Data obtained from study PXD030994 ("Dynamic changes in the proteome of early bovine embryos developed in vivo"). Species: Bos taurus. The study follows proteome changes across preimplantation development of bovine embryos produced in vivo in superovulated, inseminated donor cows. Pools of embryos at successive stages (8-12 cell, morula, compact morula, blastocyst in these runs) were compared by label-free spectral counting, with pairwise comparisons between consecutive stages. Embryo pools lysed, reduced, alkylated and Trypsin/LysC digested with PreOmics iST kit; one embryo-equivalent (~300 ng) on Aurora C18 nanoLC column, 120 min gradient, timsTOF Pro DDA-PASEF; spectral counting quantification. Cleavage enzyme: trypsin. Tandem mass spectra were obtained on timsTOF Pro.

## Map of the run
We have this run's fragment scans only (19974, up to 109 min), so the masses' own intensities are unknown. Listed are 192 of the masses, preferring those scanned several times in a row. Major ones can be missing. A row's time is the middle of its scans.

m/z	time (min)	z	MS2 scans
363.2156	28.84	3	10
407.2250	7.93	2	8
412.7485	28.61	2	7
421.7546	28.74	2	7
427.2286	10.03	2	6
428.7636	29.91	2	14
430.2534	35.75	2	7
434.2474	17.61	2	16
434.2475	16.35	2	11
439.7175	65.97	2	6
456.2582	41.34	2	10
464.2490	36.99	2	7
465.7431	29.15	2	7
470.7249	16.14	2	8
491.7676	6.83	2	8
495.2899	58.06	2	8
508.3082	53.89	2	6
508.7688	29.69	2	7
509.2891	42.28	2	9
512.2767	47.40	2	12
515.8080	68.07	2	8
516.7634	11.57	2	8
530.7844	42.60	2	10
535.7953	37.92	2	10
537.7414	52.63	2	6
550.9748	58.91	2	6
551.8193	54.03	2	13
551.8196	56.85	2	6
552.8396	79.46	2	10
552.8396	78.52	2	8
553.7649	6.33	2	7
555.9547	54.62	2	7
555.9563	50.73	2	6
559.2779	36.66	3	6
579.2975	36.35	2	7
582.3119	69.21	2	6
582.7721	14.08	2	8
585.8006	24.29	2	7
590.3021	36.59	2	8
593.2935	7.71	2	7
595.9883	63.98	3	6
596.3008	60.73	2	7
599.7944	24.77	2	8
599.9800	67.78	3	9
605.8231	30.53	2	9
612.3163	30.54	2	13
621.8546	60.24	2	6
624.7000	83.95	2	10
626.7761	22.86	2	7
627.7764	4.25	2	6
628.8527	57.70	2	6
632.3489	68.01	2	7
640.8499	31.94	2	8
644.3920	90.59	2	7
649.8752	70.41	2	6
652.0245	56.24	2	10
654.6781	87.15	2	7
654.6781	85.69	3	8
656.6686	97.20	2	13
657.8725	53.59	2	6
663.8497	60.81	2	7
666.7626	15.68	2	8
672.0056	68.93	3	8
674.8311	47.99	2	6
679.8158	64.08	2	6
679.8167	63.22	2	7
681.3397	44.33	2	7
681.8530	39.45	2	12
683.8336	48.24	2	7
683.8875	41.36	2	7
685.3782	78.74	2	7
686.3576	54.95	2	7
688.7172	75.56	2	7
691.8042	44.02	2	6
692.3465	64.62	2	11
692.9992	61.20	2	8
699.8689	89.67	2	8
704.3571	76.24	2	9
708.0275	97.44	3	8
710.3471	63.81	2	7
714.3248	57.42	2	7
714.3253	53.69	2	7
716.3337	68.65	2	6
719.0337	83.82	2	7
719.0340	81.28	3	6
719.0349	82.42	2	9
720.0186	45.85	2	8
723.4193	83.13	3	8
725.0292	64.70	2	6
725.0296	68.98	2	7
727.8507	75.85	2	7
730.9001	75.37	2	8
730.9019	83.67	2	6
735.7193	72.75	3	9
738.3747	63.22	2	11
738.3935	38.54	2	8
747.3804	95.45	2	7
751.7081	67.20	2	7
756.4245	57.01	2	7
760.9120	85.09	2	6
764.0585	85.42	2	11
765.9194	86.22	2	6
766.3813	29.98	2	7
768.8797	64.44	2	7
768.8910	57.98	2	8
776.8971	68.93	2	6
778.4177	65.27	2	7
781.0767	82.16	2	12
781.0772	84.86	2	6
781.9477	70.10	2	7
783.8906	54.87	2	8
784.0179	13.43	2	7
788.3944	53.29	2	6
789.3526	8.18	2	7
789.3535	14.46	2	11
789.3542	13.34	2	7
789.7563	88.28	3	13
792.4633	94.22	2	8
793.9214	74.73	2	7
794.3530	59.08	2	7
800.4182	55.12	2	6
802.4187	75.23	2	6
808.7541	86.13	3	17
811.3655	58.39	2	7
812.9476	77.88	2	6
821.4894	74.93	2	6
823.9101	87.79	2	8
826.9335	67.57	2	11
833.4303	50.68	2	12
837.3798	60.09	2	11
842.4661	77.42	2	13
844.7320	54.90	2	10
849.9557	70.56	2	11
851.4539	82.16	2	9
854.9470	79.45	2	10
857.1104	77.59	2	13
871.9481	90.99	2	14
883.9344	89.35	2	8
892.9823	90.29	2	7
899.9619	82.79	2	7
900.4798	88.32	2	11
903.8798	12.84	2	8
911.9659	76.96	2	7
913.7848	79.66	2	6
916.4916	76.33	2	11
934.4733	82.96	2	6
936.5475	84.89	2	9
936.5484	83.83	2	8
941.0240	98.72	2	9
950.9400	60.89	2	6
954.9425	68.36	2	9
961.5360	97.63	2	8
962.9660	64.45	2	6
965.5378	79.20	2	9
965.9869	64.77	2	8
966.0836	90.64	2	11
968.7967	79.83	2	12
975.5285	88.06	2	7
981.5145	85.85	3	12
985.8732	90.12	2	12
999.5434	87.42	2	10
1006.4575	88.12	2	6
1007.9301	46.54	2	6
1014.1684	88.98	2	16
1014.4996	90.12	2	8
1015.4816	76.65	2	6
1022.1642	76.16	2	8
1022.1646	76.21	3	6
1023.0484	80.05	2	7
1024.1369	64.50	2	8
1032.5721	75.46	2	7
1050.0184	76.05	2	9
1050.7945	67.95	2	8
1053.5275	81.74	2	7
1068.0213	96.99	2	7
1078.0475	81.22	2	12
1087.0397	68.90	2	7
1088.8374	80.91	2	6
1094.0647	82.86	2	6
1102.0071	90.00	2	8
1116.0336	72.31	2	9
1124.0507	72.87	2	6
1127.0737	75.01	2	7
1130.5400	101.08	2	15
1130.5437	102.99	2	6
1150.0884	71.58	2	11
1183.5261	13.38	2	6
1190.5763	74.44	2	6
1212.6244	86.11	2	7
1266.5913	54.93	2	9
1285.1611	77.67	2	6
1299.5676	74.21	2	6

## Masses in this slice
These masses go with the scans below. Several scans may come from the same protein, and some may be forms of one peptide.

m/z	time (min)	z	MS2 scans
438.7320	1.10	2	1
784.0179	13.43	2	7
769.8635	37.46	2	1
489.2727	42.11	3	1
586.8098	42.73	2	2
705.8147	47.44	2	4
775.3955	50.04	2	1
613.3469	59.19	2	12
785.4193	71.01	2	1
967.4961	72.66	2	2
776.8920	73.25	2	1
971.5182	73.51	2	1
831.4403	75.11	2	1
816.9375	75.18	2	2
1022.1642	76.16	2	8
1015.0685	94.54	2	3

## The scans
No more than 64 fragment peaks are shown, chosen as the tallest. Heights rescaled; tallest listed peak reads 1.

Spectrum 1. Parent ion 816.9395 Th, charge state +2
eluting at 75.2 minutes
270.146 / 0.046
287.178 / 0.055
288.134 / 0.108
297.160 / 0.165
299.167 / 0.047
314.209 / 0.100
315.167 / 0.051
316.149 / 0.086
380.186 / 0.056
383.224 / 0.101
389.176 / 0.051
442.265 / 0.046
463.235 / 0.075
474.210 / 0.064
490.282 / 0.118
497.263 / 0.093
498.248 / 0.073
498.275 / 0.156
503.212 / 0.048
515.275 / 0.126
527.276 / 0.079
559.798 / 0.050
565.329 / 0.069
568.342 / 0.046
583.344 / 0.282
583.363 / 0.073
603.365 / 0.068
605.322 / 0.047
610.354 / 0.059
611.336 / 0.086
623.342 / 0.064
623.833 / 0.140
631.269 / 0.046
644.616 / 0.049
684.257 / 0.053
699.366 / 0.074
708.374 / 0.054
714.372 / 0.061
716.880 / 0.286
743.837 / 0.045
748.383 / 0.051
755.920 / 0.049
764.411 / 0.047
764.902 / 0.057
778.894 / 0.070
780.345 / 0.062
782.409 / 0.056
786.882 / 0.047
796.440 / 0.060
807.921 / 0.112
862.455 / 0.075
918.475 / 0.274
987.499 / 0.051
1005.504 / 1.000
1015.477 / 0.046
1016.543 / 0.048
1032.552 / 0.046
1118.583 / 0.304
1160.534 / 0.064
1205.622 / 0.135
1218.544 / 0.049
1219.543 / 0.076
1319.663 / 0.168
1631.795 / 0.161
Peak labels:
490.282,y4
603.365,y5
918.475,y8
1005.504,y9
1118.583,y10
559.798,y10^2
1205.622,y11
1319.663,y12
716.880,y13^2
314.209,b3
515.275,b5
987.499,y9-H2O
708.374,y13-NH3^2
764.411,y14-H2O^2
764.902,y14-NH3^2
497.263,b5-H2O
498.248,b5-NH3
610.354,b6-H2O
611.336,b6-NH3
807.921,precursor-H2O^2
315.167,LNS internal
Rank 1: SILNSLSGEELETLK
Conf.: very high, 99%
From: Protein FAM114A2 (FAM114A1, Q2T9N1)

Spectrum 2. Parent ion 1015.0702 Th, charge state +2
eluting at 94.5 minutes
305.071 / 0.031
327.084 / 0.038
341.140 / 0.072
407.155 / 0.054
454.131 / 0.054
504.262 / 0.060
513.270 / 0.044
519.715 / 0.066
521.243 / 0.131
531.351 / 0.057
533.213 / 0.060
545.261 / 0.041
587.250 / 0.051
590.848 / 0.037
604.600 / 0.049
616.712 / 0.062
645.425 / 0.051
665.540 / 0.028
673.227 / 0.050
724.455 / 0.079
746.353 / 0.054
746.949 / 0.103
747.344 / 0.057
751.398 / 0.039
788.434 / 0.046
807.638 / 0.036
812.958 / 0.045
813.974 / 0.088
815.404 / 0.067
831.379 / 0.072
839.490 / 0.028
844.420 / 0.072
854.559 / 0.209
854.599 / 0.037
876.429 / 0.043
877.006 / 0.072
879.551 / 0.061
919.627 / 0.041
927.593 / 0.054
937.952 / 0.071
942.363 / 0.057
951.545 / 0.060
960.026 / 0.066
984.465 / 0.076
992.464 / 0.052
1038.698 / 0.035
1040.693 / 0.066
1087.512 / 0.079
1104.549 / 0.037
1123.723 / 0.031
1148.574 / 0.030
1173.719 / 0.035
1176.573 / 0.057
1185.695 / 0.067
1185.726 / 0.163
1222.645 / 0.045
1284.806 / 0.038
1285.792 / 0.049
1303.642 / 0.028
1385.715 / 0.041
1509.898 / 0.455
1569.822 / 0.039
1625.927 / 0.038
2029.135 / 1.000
Peak labels:
531.351,y5
854.559,y8
1038.698,y10
1185.726,y11
1284.806,y12
1509.898,y14
812.958,y15^2
877.006,y16^2
844.420,b7
1104.549,b9
1385.715,b12
746.949,y14-NH3^2
1087.512,b9-NH3
2029.135,precursor
407.155,YQD internal
Rank 1: IYQDPQVM[Oxidation]LAPLISIALK
Conf.: very high, 99%
From: Phosphoglucomutase-1 (PGM1, Q08DP0)

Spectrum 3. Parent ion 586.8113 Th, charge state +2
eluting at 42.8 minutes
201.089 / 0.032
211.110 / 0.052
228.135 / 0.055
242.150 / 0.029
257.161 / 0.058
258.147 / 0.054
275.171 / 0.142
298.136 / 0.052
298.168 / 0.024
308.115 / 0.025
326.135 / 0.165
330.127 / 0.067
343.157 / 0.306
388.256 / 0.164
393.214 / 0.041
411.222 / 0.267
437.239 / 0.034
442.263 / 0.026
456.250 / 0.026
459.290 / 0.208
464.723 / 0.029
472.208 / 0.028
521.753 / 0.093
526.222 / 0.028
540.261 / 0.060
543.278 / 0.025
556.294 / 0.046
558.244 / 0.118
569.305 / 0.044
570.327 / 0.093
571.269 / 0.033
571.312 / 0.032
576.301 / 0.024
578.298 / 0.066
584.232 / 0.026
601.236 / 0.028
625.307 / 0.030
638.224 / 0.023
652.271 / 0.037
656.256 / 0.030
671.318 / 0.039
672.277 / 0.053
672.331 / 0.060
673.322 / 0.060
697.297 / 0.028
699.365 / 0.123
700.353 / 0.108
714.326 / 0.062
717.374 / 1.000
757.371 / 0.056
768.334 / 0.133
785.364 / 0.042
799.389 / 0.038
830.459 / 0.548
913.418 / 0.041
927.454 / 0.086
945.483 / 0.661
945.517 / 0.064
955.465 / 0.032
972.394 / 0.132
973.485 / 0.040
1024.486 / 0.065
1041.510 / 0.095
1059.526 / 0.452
Peak labels:
275.171,y2
388.256,y3
459.290,y4
717.374,y6
830.459,y7
945.483,y8
1059.526,y9
228.135,b2
343.157,b3
714.326,b6
785.364,b7
257.161,y2-H2O
258.147,y2-NH3
442.263,y4-NH3
570.327,y5-H2O
571.312,y5-NH3
699.365,y6-H2O
700.353,y6-NH3
1041.510,y9-H2O
521.753,y9-NH3^2
211.110,b2-NH3
326.135,b3-NH3
697.297,b6-NH3
768.334,b7-NH3
757.371,a7
578.298,precursor-NH3^2
242.150,LQ internal
330.127,EEA internal
Rank 1: LNDLEEALQK
Conf.: very high, 99%
From: Keratin 2 (KRT2, G3MZ71) (or a close relative)

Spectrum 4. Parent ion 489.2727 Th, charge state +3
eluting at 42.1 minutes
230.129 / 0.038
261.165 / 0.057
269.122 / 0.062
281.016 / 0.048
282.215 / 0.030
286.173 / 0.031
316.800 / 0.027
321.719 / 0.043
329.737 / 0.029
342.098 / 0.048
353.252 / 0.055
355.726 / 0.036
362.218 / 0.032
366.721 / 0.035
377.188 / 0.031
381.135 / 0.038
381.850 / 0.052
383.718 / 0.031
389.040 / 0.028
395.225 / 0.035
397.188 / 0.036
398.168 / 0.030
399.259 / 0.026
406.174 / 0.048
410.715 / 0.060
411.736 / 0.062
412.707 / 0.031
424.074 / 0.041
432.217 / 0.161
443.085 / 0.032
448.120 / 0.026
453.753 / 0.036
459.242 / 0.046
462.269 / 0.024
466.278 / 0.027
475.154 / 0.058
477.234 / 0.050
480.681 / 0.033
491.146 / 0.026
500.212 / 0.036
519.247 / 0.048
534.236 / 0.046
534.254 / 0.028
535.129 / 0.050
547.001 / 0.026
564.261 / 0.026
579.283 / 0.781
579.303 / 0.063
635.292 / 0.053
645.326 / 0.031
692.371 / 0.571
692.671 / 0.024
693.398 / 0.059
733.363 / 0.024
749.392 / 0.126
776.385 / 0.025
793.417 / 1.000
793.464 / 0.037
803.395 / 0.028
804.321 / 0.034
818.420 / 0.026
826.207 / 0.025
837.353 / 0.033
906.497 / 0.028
Peak labels: nothing assigned
Rank 1: no reliable match

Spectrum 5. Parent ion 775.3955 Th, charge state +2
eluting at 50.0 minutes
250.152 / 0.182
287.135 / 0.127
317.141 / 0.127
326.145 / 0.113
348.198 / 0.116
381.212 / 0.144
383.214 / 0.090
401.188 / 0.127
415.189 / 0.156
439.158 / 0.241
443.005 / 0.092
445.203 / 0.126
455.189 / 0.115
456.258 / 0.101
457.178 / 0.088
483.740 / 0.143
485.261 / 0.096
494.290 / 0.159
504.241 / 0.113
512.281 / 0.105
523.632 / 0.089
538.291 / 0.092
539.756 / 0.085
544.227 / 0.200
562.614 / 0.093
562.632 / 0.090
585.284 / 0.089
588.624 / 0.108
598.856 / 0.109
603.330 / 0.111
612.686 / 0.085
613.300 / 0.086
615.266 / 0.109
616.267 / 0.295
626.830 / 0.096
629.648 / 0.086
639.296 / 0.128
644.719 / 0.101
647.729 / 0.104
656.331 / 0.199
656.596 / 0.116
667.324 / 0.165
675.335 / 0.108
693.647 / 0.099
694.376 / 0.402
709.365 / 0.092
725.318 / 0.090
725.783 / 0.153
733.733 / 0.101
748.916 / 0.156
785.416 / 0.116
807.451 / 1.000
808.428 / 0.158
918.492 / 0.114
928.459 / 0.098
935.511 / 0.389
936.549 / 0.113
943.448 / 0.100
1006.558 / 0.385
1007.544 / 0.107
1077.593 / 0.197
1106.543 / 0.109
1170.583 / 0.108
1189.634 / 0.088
Peak labels:
381.212,y3
494.290,y4
694.376,y6
807.451,y7
935.511,y8
1006.558,y9
1077.593,y10
603.330,y11^2
544.227,b6
615.266,b7
918.492,y8-NH3
455.189,b5-H2O
725.318,b8-H2O
287.135,SQA internal
Rank 1: AEGSQAAQLAEIYAK
Conf.: very high, 99%
From: ATP-binding cassette sub-family F member 3 (ABCF3, A4FUE2)

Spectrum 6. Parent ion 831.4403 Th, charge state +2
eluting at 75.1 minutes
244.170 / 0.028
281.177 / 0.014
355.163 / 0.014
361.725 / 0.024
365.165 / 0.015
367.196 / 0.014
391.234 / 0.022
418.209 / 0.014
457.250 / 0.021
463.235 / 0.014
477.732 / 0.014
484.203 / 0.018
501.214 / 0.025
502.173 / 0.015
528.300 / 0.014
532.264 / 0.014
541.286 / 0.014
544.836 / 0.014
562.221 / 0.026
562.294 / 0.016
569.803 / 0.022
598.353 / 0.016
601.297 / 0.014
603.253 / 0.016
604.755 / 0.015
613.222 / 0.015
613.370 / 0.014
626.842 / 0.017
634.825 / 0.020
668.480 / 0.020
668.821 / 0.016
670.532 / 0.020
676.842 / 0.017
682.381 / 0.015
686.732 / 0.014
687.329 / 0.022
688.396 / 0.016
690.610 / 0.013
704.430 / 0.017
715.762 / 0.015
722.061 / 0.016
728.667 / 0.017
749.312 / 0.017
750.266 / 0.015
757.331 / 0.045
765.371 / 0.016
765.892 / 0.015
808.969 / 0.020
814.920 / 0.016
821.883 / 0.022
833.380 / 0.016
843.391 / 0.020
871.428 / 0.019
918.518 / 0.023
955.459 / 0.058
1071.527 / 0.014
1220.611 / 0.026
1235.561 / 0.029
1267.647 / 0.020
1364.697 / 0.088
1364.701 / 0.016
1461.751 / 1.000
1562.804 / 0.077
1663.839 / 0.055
Peak labels:
391.234,y3
704.430,y6
918.518,y8
569.803,y10^2
1267.647,y11
1364.701,y12
1461.751,y13
1562.804,y14
1071.527,b10
Rank 1: VTPPEGYDVITVFPK
Conf.: very high, 99%
From: PDZ and LIM domain protein 1 (PDLIM1, Q5E9E1)

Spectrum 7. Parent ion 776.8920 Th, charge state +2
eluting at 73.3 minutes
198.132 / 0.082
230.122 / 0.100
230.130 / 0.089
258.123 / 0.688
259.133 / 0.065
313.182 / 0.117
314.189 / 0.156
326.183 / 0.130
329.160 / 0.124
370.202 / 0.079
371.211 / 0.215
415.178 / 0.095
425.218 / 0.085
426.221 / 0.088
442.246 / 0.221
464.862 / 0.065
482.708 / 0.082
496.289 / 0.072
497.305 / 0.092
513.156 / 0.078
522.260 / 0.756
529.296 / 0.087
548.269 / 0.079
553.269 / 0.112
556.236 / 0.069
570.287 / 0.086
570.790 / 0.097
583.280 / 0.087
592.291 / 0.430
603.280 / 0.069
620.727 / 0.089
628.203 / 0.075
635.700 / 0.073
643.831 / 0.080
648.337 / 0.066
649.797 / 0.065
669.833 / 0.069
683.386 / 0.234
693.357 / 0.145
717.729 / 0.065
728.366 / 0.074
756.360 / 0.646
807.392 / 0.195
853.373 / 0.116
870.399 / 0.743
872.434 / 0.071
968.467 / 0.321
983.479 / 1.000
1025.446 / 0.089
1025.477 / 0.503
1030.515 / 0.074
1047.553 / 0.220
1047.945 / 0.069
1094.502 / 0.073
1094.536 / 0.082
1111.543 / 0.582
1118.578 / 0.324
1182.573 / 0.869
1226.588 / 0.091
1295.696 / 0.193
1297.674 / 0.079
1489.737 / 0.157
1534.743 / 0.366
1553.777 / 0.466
Peak labels:
522.260,y4
756.360,y6
870.399,y7
983.479,y8
1111.543,y9
1182.573,y10
648.337,y11^2
258.123,b2
371.211,b3
442.246,b4
683.386,b6
529.296,y5-CH4SO
853.373,y7-NH3
1094.502,y9-NH3
1118.578,y10-CH4SO
583.280,y10-NH3^2
553.269,b5-NH3
230.130,a2
Rank 1: WAIAQLNYADM[Oxidation]LK
Conf.: very high, 99%
From: Cytoplasmic dynein 1 heavy chain 1 (DYNC1H1, E1BDX8)

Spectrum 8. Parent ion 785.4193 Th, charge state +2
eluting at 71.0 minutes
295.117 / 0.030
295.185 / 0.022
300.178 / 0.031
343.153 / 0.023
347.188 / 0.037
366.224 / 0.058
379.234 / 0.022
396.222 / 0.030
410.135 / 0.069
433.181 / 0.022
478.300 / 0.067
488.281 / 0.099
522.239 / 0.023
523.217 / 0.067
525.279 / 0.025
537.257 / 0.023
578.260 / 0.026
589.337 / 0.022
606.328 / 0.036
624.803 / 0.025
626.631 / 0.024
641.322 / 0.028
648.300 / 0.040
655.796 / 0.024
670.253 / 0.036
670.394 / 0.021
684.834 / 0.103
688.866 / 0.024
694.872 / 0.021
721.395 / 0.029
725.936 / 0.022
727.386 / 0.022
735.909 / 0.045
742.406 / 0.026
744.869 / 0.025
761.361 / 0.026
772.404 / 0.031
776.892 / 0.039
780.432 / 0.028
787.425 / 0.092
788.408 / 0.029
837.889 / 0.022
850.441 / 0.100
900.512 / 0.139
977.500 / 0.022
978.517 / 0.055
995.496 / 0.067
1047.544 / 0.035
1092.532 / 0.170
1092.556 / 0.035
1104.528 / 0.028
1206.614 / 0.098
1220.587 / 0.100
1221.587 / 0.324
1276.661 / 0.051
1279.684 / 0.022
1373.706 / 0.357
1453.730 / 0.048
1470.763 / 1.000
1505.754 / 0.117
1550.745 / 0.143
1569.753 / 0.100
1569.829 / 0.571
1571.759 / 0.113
Peak labels:
850.441,y7
1092.532,y9
1276.661,y11
1373.706,y12
1470.763,y13
478.300,b5
1453.730,y13-NH3
727.386,y13-NH3^2
1569.829,precursor
379.234,PPAI internal
396.222,PAIN internal
Rank 1: VPPAINQFTQALDR
Conf.: high, 90%
From: Large ribosomal subunit protein eL8 (RPL7A, Q2TBQ5)

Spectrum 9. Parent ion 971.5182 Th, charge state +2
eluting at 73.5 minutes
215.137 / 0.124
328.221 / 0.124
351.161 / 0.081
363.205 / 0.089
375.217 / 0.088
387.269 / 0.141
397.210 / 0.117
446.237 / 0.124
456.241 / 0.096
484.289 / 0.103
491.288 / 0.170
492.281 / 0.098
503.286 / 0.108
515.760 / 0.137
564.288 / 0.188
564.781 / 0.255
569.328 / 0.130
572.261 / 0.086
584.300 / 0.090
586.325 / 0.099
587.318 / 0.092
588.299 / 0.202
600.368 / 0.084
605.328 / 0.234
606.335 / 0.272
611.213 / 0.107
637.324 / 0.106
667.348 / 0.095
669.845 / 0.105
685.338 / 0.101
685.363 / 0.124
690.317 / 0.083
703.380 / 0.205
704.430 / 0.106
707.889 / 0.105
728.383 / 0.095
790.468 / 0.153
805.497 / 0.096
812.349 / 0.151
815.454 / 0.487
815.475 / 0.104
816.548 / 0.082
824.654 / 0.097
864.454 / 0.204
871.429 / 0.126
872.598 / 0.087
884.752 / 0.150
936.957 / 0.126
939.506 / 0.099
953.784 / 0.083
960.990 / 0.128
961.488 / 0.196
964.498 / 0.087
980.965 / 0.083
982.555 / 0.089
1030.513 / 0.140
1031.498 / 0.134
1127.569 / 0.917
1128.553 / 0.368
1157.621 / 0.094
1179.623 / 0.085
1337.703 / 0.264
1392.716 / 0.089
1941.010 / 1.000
Peak labels:
387.269,y3
1030.513,y9
515.760,y9^2
1127.569,y10
564.288,y10^2
1337.703,y12
864.454,y15^2
215.137,b2
328.221,b3
491.288,b4
605.328,b5
815.475,b7
484.289,y4-H2O
587.318,b5-H2O
588.299,b5-NH3
685.363,b6-NH3
Rank 1: TLLYNPLPPTNESDVIR
Conf.: high, 90%
From: U3 small nucleolar RNA-associated protein 4 homolog (UTP4, A0AAA9RV48)

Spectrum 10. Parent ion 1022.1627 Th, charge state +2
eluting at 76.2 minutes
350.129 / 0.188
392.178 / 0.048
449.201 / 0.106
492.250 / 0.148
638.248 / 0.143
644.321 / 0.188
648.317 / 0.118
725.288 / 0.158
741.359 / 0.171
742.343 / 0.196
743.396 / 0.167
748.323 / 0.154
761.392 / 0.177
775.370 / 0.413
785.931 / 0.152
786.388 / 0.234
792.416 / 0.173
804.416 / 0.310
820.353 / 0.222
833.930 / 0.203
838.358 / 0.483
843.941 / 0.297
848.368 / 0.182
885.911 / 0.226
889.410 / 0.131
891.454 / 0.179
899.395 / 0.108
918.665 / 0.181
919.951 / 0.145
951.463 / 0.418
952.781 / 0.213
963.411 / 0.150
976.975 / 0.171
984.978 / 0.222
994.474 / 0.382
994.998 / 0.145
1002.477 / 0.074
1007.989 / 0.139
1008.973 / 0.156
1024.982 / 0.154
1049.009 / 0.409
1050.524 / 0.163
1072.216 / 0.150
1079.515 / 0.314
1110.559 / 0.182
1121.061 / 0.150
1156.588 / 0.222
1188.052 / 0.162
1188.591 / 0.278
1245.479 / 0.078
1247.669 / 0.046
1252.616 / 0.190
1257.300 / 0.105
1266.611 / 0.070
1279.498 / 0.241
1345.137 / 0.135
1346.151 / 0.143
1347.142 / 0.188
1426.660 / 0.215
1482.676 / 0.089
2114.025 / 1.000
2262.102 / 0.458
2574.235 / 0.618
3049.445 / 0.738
Peak labels: nothing assigned
Rank 1: unassigned

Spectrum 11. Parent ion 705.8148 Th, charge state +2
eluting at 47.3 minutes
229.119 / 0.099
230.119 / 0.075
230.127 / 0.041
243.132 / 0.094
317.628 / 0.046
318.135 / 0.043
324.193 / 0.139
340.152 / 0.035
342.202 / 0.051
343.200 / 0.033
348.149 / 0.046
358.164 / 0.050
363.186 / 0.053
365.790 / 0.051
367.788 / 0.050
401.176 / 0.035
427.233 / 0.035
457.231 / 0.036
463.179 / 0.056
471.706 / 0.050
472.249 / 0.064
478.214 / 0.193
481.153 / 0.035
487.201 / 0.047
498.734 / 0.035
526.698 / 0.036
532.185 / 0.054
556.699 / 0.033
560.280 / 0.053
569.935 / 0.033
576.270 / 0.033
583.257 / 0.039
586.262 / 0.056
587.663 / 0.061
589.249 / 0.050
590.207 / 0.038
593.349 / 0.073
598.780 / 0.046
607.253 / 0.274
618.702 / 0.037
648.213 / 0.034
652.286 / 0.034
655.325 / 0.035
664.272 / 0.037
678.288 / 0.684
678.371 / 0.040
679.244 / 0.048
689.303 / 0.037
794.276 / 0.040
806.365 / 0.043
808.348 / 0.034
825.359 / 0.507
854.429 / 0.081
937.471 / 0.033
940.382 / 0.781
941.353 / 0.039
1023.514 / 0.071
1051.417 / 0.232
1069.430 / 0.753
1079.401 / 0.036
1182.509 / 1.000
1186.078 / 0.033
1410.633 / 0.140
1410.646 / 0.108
Peak labels:
363.186,y3
478.214,y4
607.253,y5
678.288,y6
825.359,y7
940.382,y8
1069.430,y9
1182.509,y10
229.119,b2
342.202,b3
586.262,b5
589.249,y5-H2O
1051.417,y9-H2O
526.698,y9-NH3^2
583.257,y10-NH3^2
324.193,b3-H2O
243.132,LE internal
463.179,EDFA internal
Rank 1: EVLEDFAEDSEK
Conf.: very high, 99%
From: Dynamin-like GTPase OPA1, mitochondrial (OPA1, A0A3Q1LJL3)

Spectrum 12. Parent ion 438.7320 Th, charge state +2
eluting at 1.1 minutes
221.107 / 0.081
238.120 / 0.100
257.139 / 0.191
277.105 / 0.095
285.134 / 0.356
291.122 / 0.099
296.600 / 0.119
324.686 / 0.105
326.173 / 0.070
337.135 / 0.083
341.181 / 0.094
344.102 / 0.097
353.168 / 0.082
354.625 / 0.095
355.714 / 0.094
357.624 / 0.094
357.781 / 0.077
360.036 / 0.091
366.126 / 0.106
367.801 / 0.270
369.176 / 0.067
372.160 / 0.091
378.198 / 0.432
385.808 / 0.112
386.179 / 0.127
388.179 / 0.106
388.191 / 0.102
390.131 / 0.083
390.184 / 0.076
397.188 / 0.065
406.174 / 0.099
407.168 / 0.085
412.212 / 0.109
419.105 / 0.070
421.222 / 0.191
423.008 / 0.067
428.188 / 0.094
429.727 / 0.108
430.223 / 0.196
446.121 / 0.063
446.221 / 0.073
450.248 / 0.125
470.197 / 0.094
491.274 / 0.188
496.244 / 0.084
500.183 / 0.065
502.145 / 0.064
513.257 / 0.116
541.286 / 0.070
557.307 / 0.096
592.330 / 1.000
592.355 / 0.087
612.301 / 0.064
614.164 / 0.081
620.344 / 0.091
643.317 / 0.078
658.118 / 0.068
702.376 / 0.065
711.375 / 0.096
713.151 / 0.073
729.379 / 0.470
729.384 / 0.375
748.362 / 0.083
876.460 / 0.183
Peak labels:
378.198,y4
491.274,y5
592.330,y6
729.384,y7
285.134,b2
386.179,b3
643.317,b6
711.375,y7-H2O
257.139,a2
429.727,precursor-H2O^2
430.223,precursor-NH3^2
Rank 1: FHTISGSK
Conf.: very high, 99%
From: Heterogeneous nuclear ribonucleoprotein A/B (HNRNPAB, A0A3Q1LZD9)

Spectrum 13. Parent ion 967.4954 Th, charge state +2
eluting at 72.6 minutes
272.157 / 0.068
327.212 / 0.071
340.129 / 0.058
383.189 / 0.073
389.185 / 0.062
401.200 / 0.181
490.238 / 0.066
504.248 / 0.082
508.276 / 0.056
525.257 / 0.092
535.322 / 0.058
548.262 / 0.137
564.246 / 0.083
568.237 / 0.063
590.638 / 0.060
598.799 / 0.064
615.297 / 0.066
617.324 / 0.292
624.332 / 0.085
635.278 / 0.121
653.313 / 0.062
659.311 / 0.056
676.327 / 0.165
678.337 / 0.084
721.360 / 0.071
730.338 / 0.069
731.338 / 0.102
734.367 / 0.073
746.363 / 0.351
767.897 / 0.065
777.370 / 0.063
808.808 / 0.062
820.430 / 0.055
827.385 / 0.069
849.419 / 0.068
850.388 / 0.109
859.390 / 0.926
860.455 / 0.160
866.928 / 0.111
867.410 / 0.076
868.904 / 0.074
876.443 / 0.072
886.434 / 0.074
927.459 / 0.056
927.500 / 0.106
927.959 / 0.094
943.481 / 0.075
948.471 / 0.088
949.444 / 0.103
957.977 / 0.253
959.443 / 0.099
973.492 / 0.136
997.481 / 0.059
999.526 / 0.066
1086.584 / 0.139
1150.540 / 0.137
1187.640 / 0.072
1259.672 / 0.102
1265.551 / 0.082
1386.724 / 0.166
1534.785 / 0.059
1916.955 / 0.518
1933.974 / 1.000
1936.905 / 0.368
Peak labels:
617.324,y6
746.363,y7
973.492,y9
1086.584,y10
1187.640,y11
1386.724,y13
272.157,b3
401.200,b4
548.262,b5
676.327,b6
866.928,y16-NH3^2
383.189,b4-H2O
659.311,b6-NH3
730.338,b7-NH3
943.481,b9-H2O
1933.974,precursor
Rank 1: ALSEFQATLNLEGGNLEK
Conf.: very high, 99%
From: TRPM8 channel-associated factor 2 (TCAF2, A6QLU7)

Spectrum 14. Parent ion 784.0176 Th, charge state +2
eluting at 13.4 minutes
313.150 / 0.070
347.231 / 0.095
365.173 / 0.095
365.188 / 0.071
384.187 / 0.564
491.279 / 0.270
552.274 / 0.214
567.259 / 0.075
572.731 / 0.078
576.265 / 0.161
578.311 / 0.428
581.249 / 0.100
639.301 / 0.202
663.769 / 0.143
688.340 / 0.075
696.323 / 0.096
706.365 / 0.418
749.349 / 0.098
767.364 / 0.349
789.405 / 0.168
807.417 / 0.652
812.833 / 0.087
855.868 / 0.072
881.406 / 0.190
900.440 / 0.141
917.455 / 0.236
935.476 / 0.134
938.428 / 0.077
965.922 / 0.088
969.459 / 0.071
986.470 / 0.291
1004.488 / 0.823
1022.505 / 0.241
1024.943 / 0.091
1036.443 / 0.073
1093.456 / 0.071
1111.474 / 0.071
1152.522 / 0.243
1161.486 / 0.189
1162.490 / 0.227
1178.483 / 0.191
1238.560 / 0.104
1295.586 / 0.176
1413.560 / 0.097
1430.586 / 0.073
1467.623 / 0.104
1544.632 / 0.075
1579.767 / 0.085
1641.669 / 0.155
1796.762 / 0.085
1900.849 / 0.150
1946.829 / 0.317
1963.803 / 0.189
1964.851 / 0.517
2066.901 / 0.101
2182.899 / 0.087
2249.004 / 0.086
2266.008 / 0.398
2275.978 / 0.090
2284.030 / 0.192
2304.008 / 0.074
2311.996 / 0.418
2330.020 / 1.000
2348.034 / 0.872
Peak labels: nothing assigned
Rank 1: unknown

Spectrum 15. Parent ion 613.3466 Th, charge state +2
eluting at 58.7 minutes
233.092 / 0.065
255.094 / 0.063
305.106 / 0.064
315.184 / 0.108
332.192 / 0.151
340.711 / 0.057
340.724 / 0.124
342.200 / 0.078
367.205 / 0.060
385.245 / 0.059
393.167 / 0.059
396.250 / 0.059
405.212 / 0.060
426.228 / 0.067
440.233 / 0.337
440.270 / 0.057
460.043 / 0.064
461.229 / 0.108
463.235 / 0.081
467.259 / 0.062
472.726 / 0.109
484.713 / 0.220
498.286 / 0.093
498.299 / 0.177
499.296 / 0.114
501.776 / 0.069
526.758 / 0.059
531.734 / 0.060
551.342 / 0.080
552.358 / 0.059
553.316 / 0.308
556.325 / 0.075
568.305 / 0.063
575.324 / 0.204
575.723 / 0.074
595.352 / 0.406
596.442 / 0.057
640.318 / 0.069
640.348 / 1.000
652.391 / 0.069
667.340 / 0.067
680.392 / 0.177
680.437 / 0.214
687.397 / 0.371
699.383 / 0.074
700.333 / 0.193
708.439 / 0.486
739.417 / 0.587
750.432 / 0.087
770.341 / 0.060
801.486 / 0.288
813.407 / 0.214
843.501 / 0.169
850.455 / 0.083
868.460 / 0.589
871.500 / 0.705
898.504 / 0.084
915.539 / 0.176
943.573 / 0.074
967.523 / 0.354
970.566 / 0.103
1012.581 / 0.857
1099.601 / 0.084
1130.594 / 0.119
Peak labels: nothing assigned
Rank 1: no peptide assigned

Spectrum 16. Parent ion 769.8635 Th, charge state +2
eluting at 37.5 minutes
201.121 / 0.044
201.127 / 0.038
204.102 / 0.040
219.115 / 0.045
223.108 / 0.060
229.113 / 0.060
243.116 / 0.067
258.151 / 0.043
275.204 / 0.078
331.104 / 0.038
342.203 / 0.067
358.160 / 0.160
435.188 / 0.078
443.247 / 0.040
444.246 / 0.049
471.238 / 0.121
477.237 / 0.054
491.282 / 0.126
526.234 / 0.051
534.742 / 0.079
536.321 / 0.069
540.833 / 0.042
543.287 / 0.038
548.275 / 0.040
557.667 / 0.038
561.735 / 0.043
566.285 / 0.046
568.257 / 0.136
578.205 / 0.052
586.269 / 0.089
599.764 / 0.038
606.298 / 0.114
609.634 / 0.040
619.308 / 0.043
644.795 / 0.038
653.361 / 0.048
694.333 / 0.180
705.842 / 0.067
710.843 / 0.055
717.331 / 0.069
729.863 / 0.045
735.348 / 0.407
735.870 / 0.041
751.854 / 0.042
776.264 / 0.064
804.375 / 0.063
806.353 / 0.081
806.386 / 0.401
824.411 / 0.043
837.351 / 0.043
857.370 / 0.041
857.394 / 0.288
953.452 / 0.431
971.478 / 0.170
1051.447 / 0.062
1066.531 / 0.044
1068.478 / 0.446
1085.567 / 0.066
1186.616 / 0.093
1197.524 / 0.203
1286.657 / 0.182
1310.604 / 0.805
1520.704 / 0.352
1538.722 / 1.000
Compared with scan 11, this peptide measures about 128.10 Da heavier. Recurring here: scan 11's b2, b3 and b5. Moved by the same mass: scan 11's y3 to 491.282 (y4 here), y4 to 606.298 (y5 here), y5 to 735.348 (y6 here), y6 to 806.386 (y7 here), y7 to 953.452 (y8 here).
Peak labels:
275.204,y2
491.282,y4
606.298,y5
735.348,y6
806.386,y7
953.452,y8
477.237,y8^2
1068.478,y9
534.742,y9^2
1197.524,y10
1310.604,y11
229.113,b2
342.203,b3
471.238,b4
586.269,b5
804.375,b7
717.331,y6-H2O
1051.447,y9-NH3
526.234,y9-NH3^2
568.257,b5-H2O
201.121,a2
443.247,a4
1538.722,precursor
358.160,LED internal
Rank 1: EVLEDFAEDSEKK
Conf.: very high, 99%
From: Dynamin-like GTPase OPA1, mitochondrial (OPA1, A0A3Q1LJL3)

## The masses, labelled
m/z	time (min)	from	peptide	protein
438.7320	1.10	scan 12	FHTISGSK	HNRNPAB
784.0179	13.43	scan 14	unassigned	-
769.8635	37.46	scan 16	EVLEDFAEDSEKK	OPA1
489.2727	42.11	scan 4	unassigned	-
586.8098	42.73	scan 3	LNDLEEALQK	KRT2 (or a close relative)
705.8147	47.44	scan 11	EVLEDFAEDSEK	OPA1
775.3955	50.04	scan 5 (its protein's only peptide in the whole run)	AEGSQAAQLAEIYAK	ABCF3 (rests on one peptide)
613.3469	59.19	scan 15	unassigned	-
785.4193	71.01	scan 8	VPPAINQFTQALDR	RPL7A
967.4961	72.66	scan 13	ALSEFQATLNLEGGNLEK	TCAF2
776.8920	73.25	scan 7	WAIAQLNYADM[Oxidation]LK	DYNC1H1
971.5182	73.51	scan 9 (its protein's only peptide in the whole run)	TLLYNPLPPTNESDVIR	UTP4 (rests on one peptide)
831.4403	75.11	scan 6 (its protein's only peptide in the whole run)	VTPPEGYDVITVFPK	PDLIM1 (rests on one peptide)
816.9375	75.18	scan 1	SILNSLSGEELETLK	FAM114A1
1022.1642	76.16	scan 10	unassigned	-
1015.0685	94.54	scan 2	IYQDPQVM[Oxidation]LAPLISIALK	PGM1

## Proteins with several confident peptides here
- Scans 11 and 16: 2 peptides of Dynamin-like GTPase OPA1, mitochondrial (OPA1, A0A3Q1LJL3). These scans cover residues 983-995 of its 1031 residues.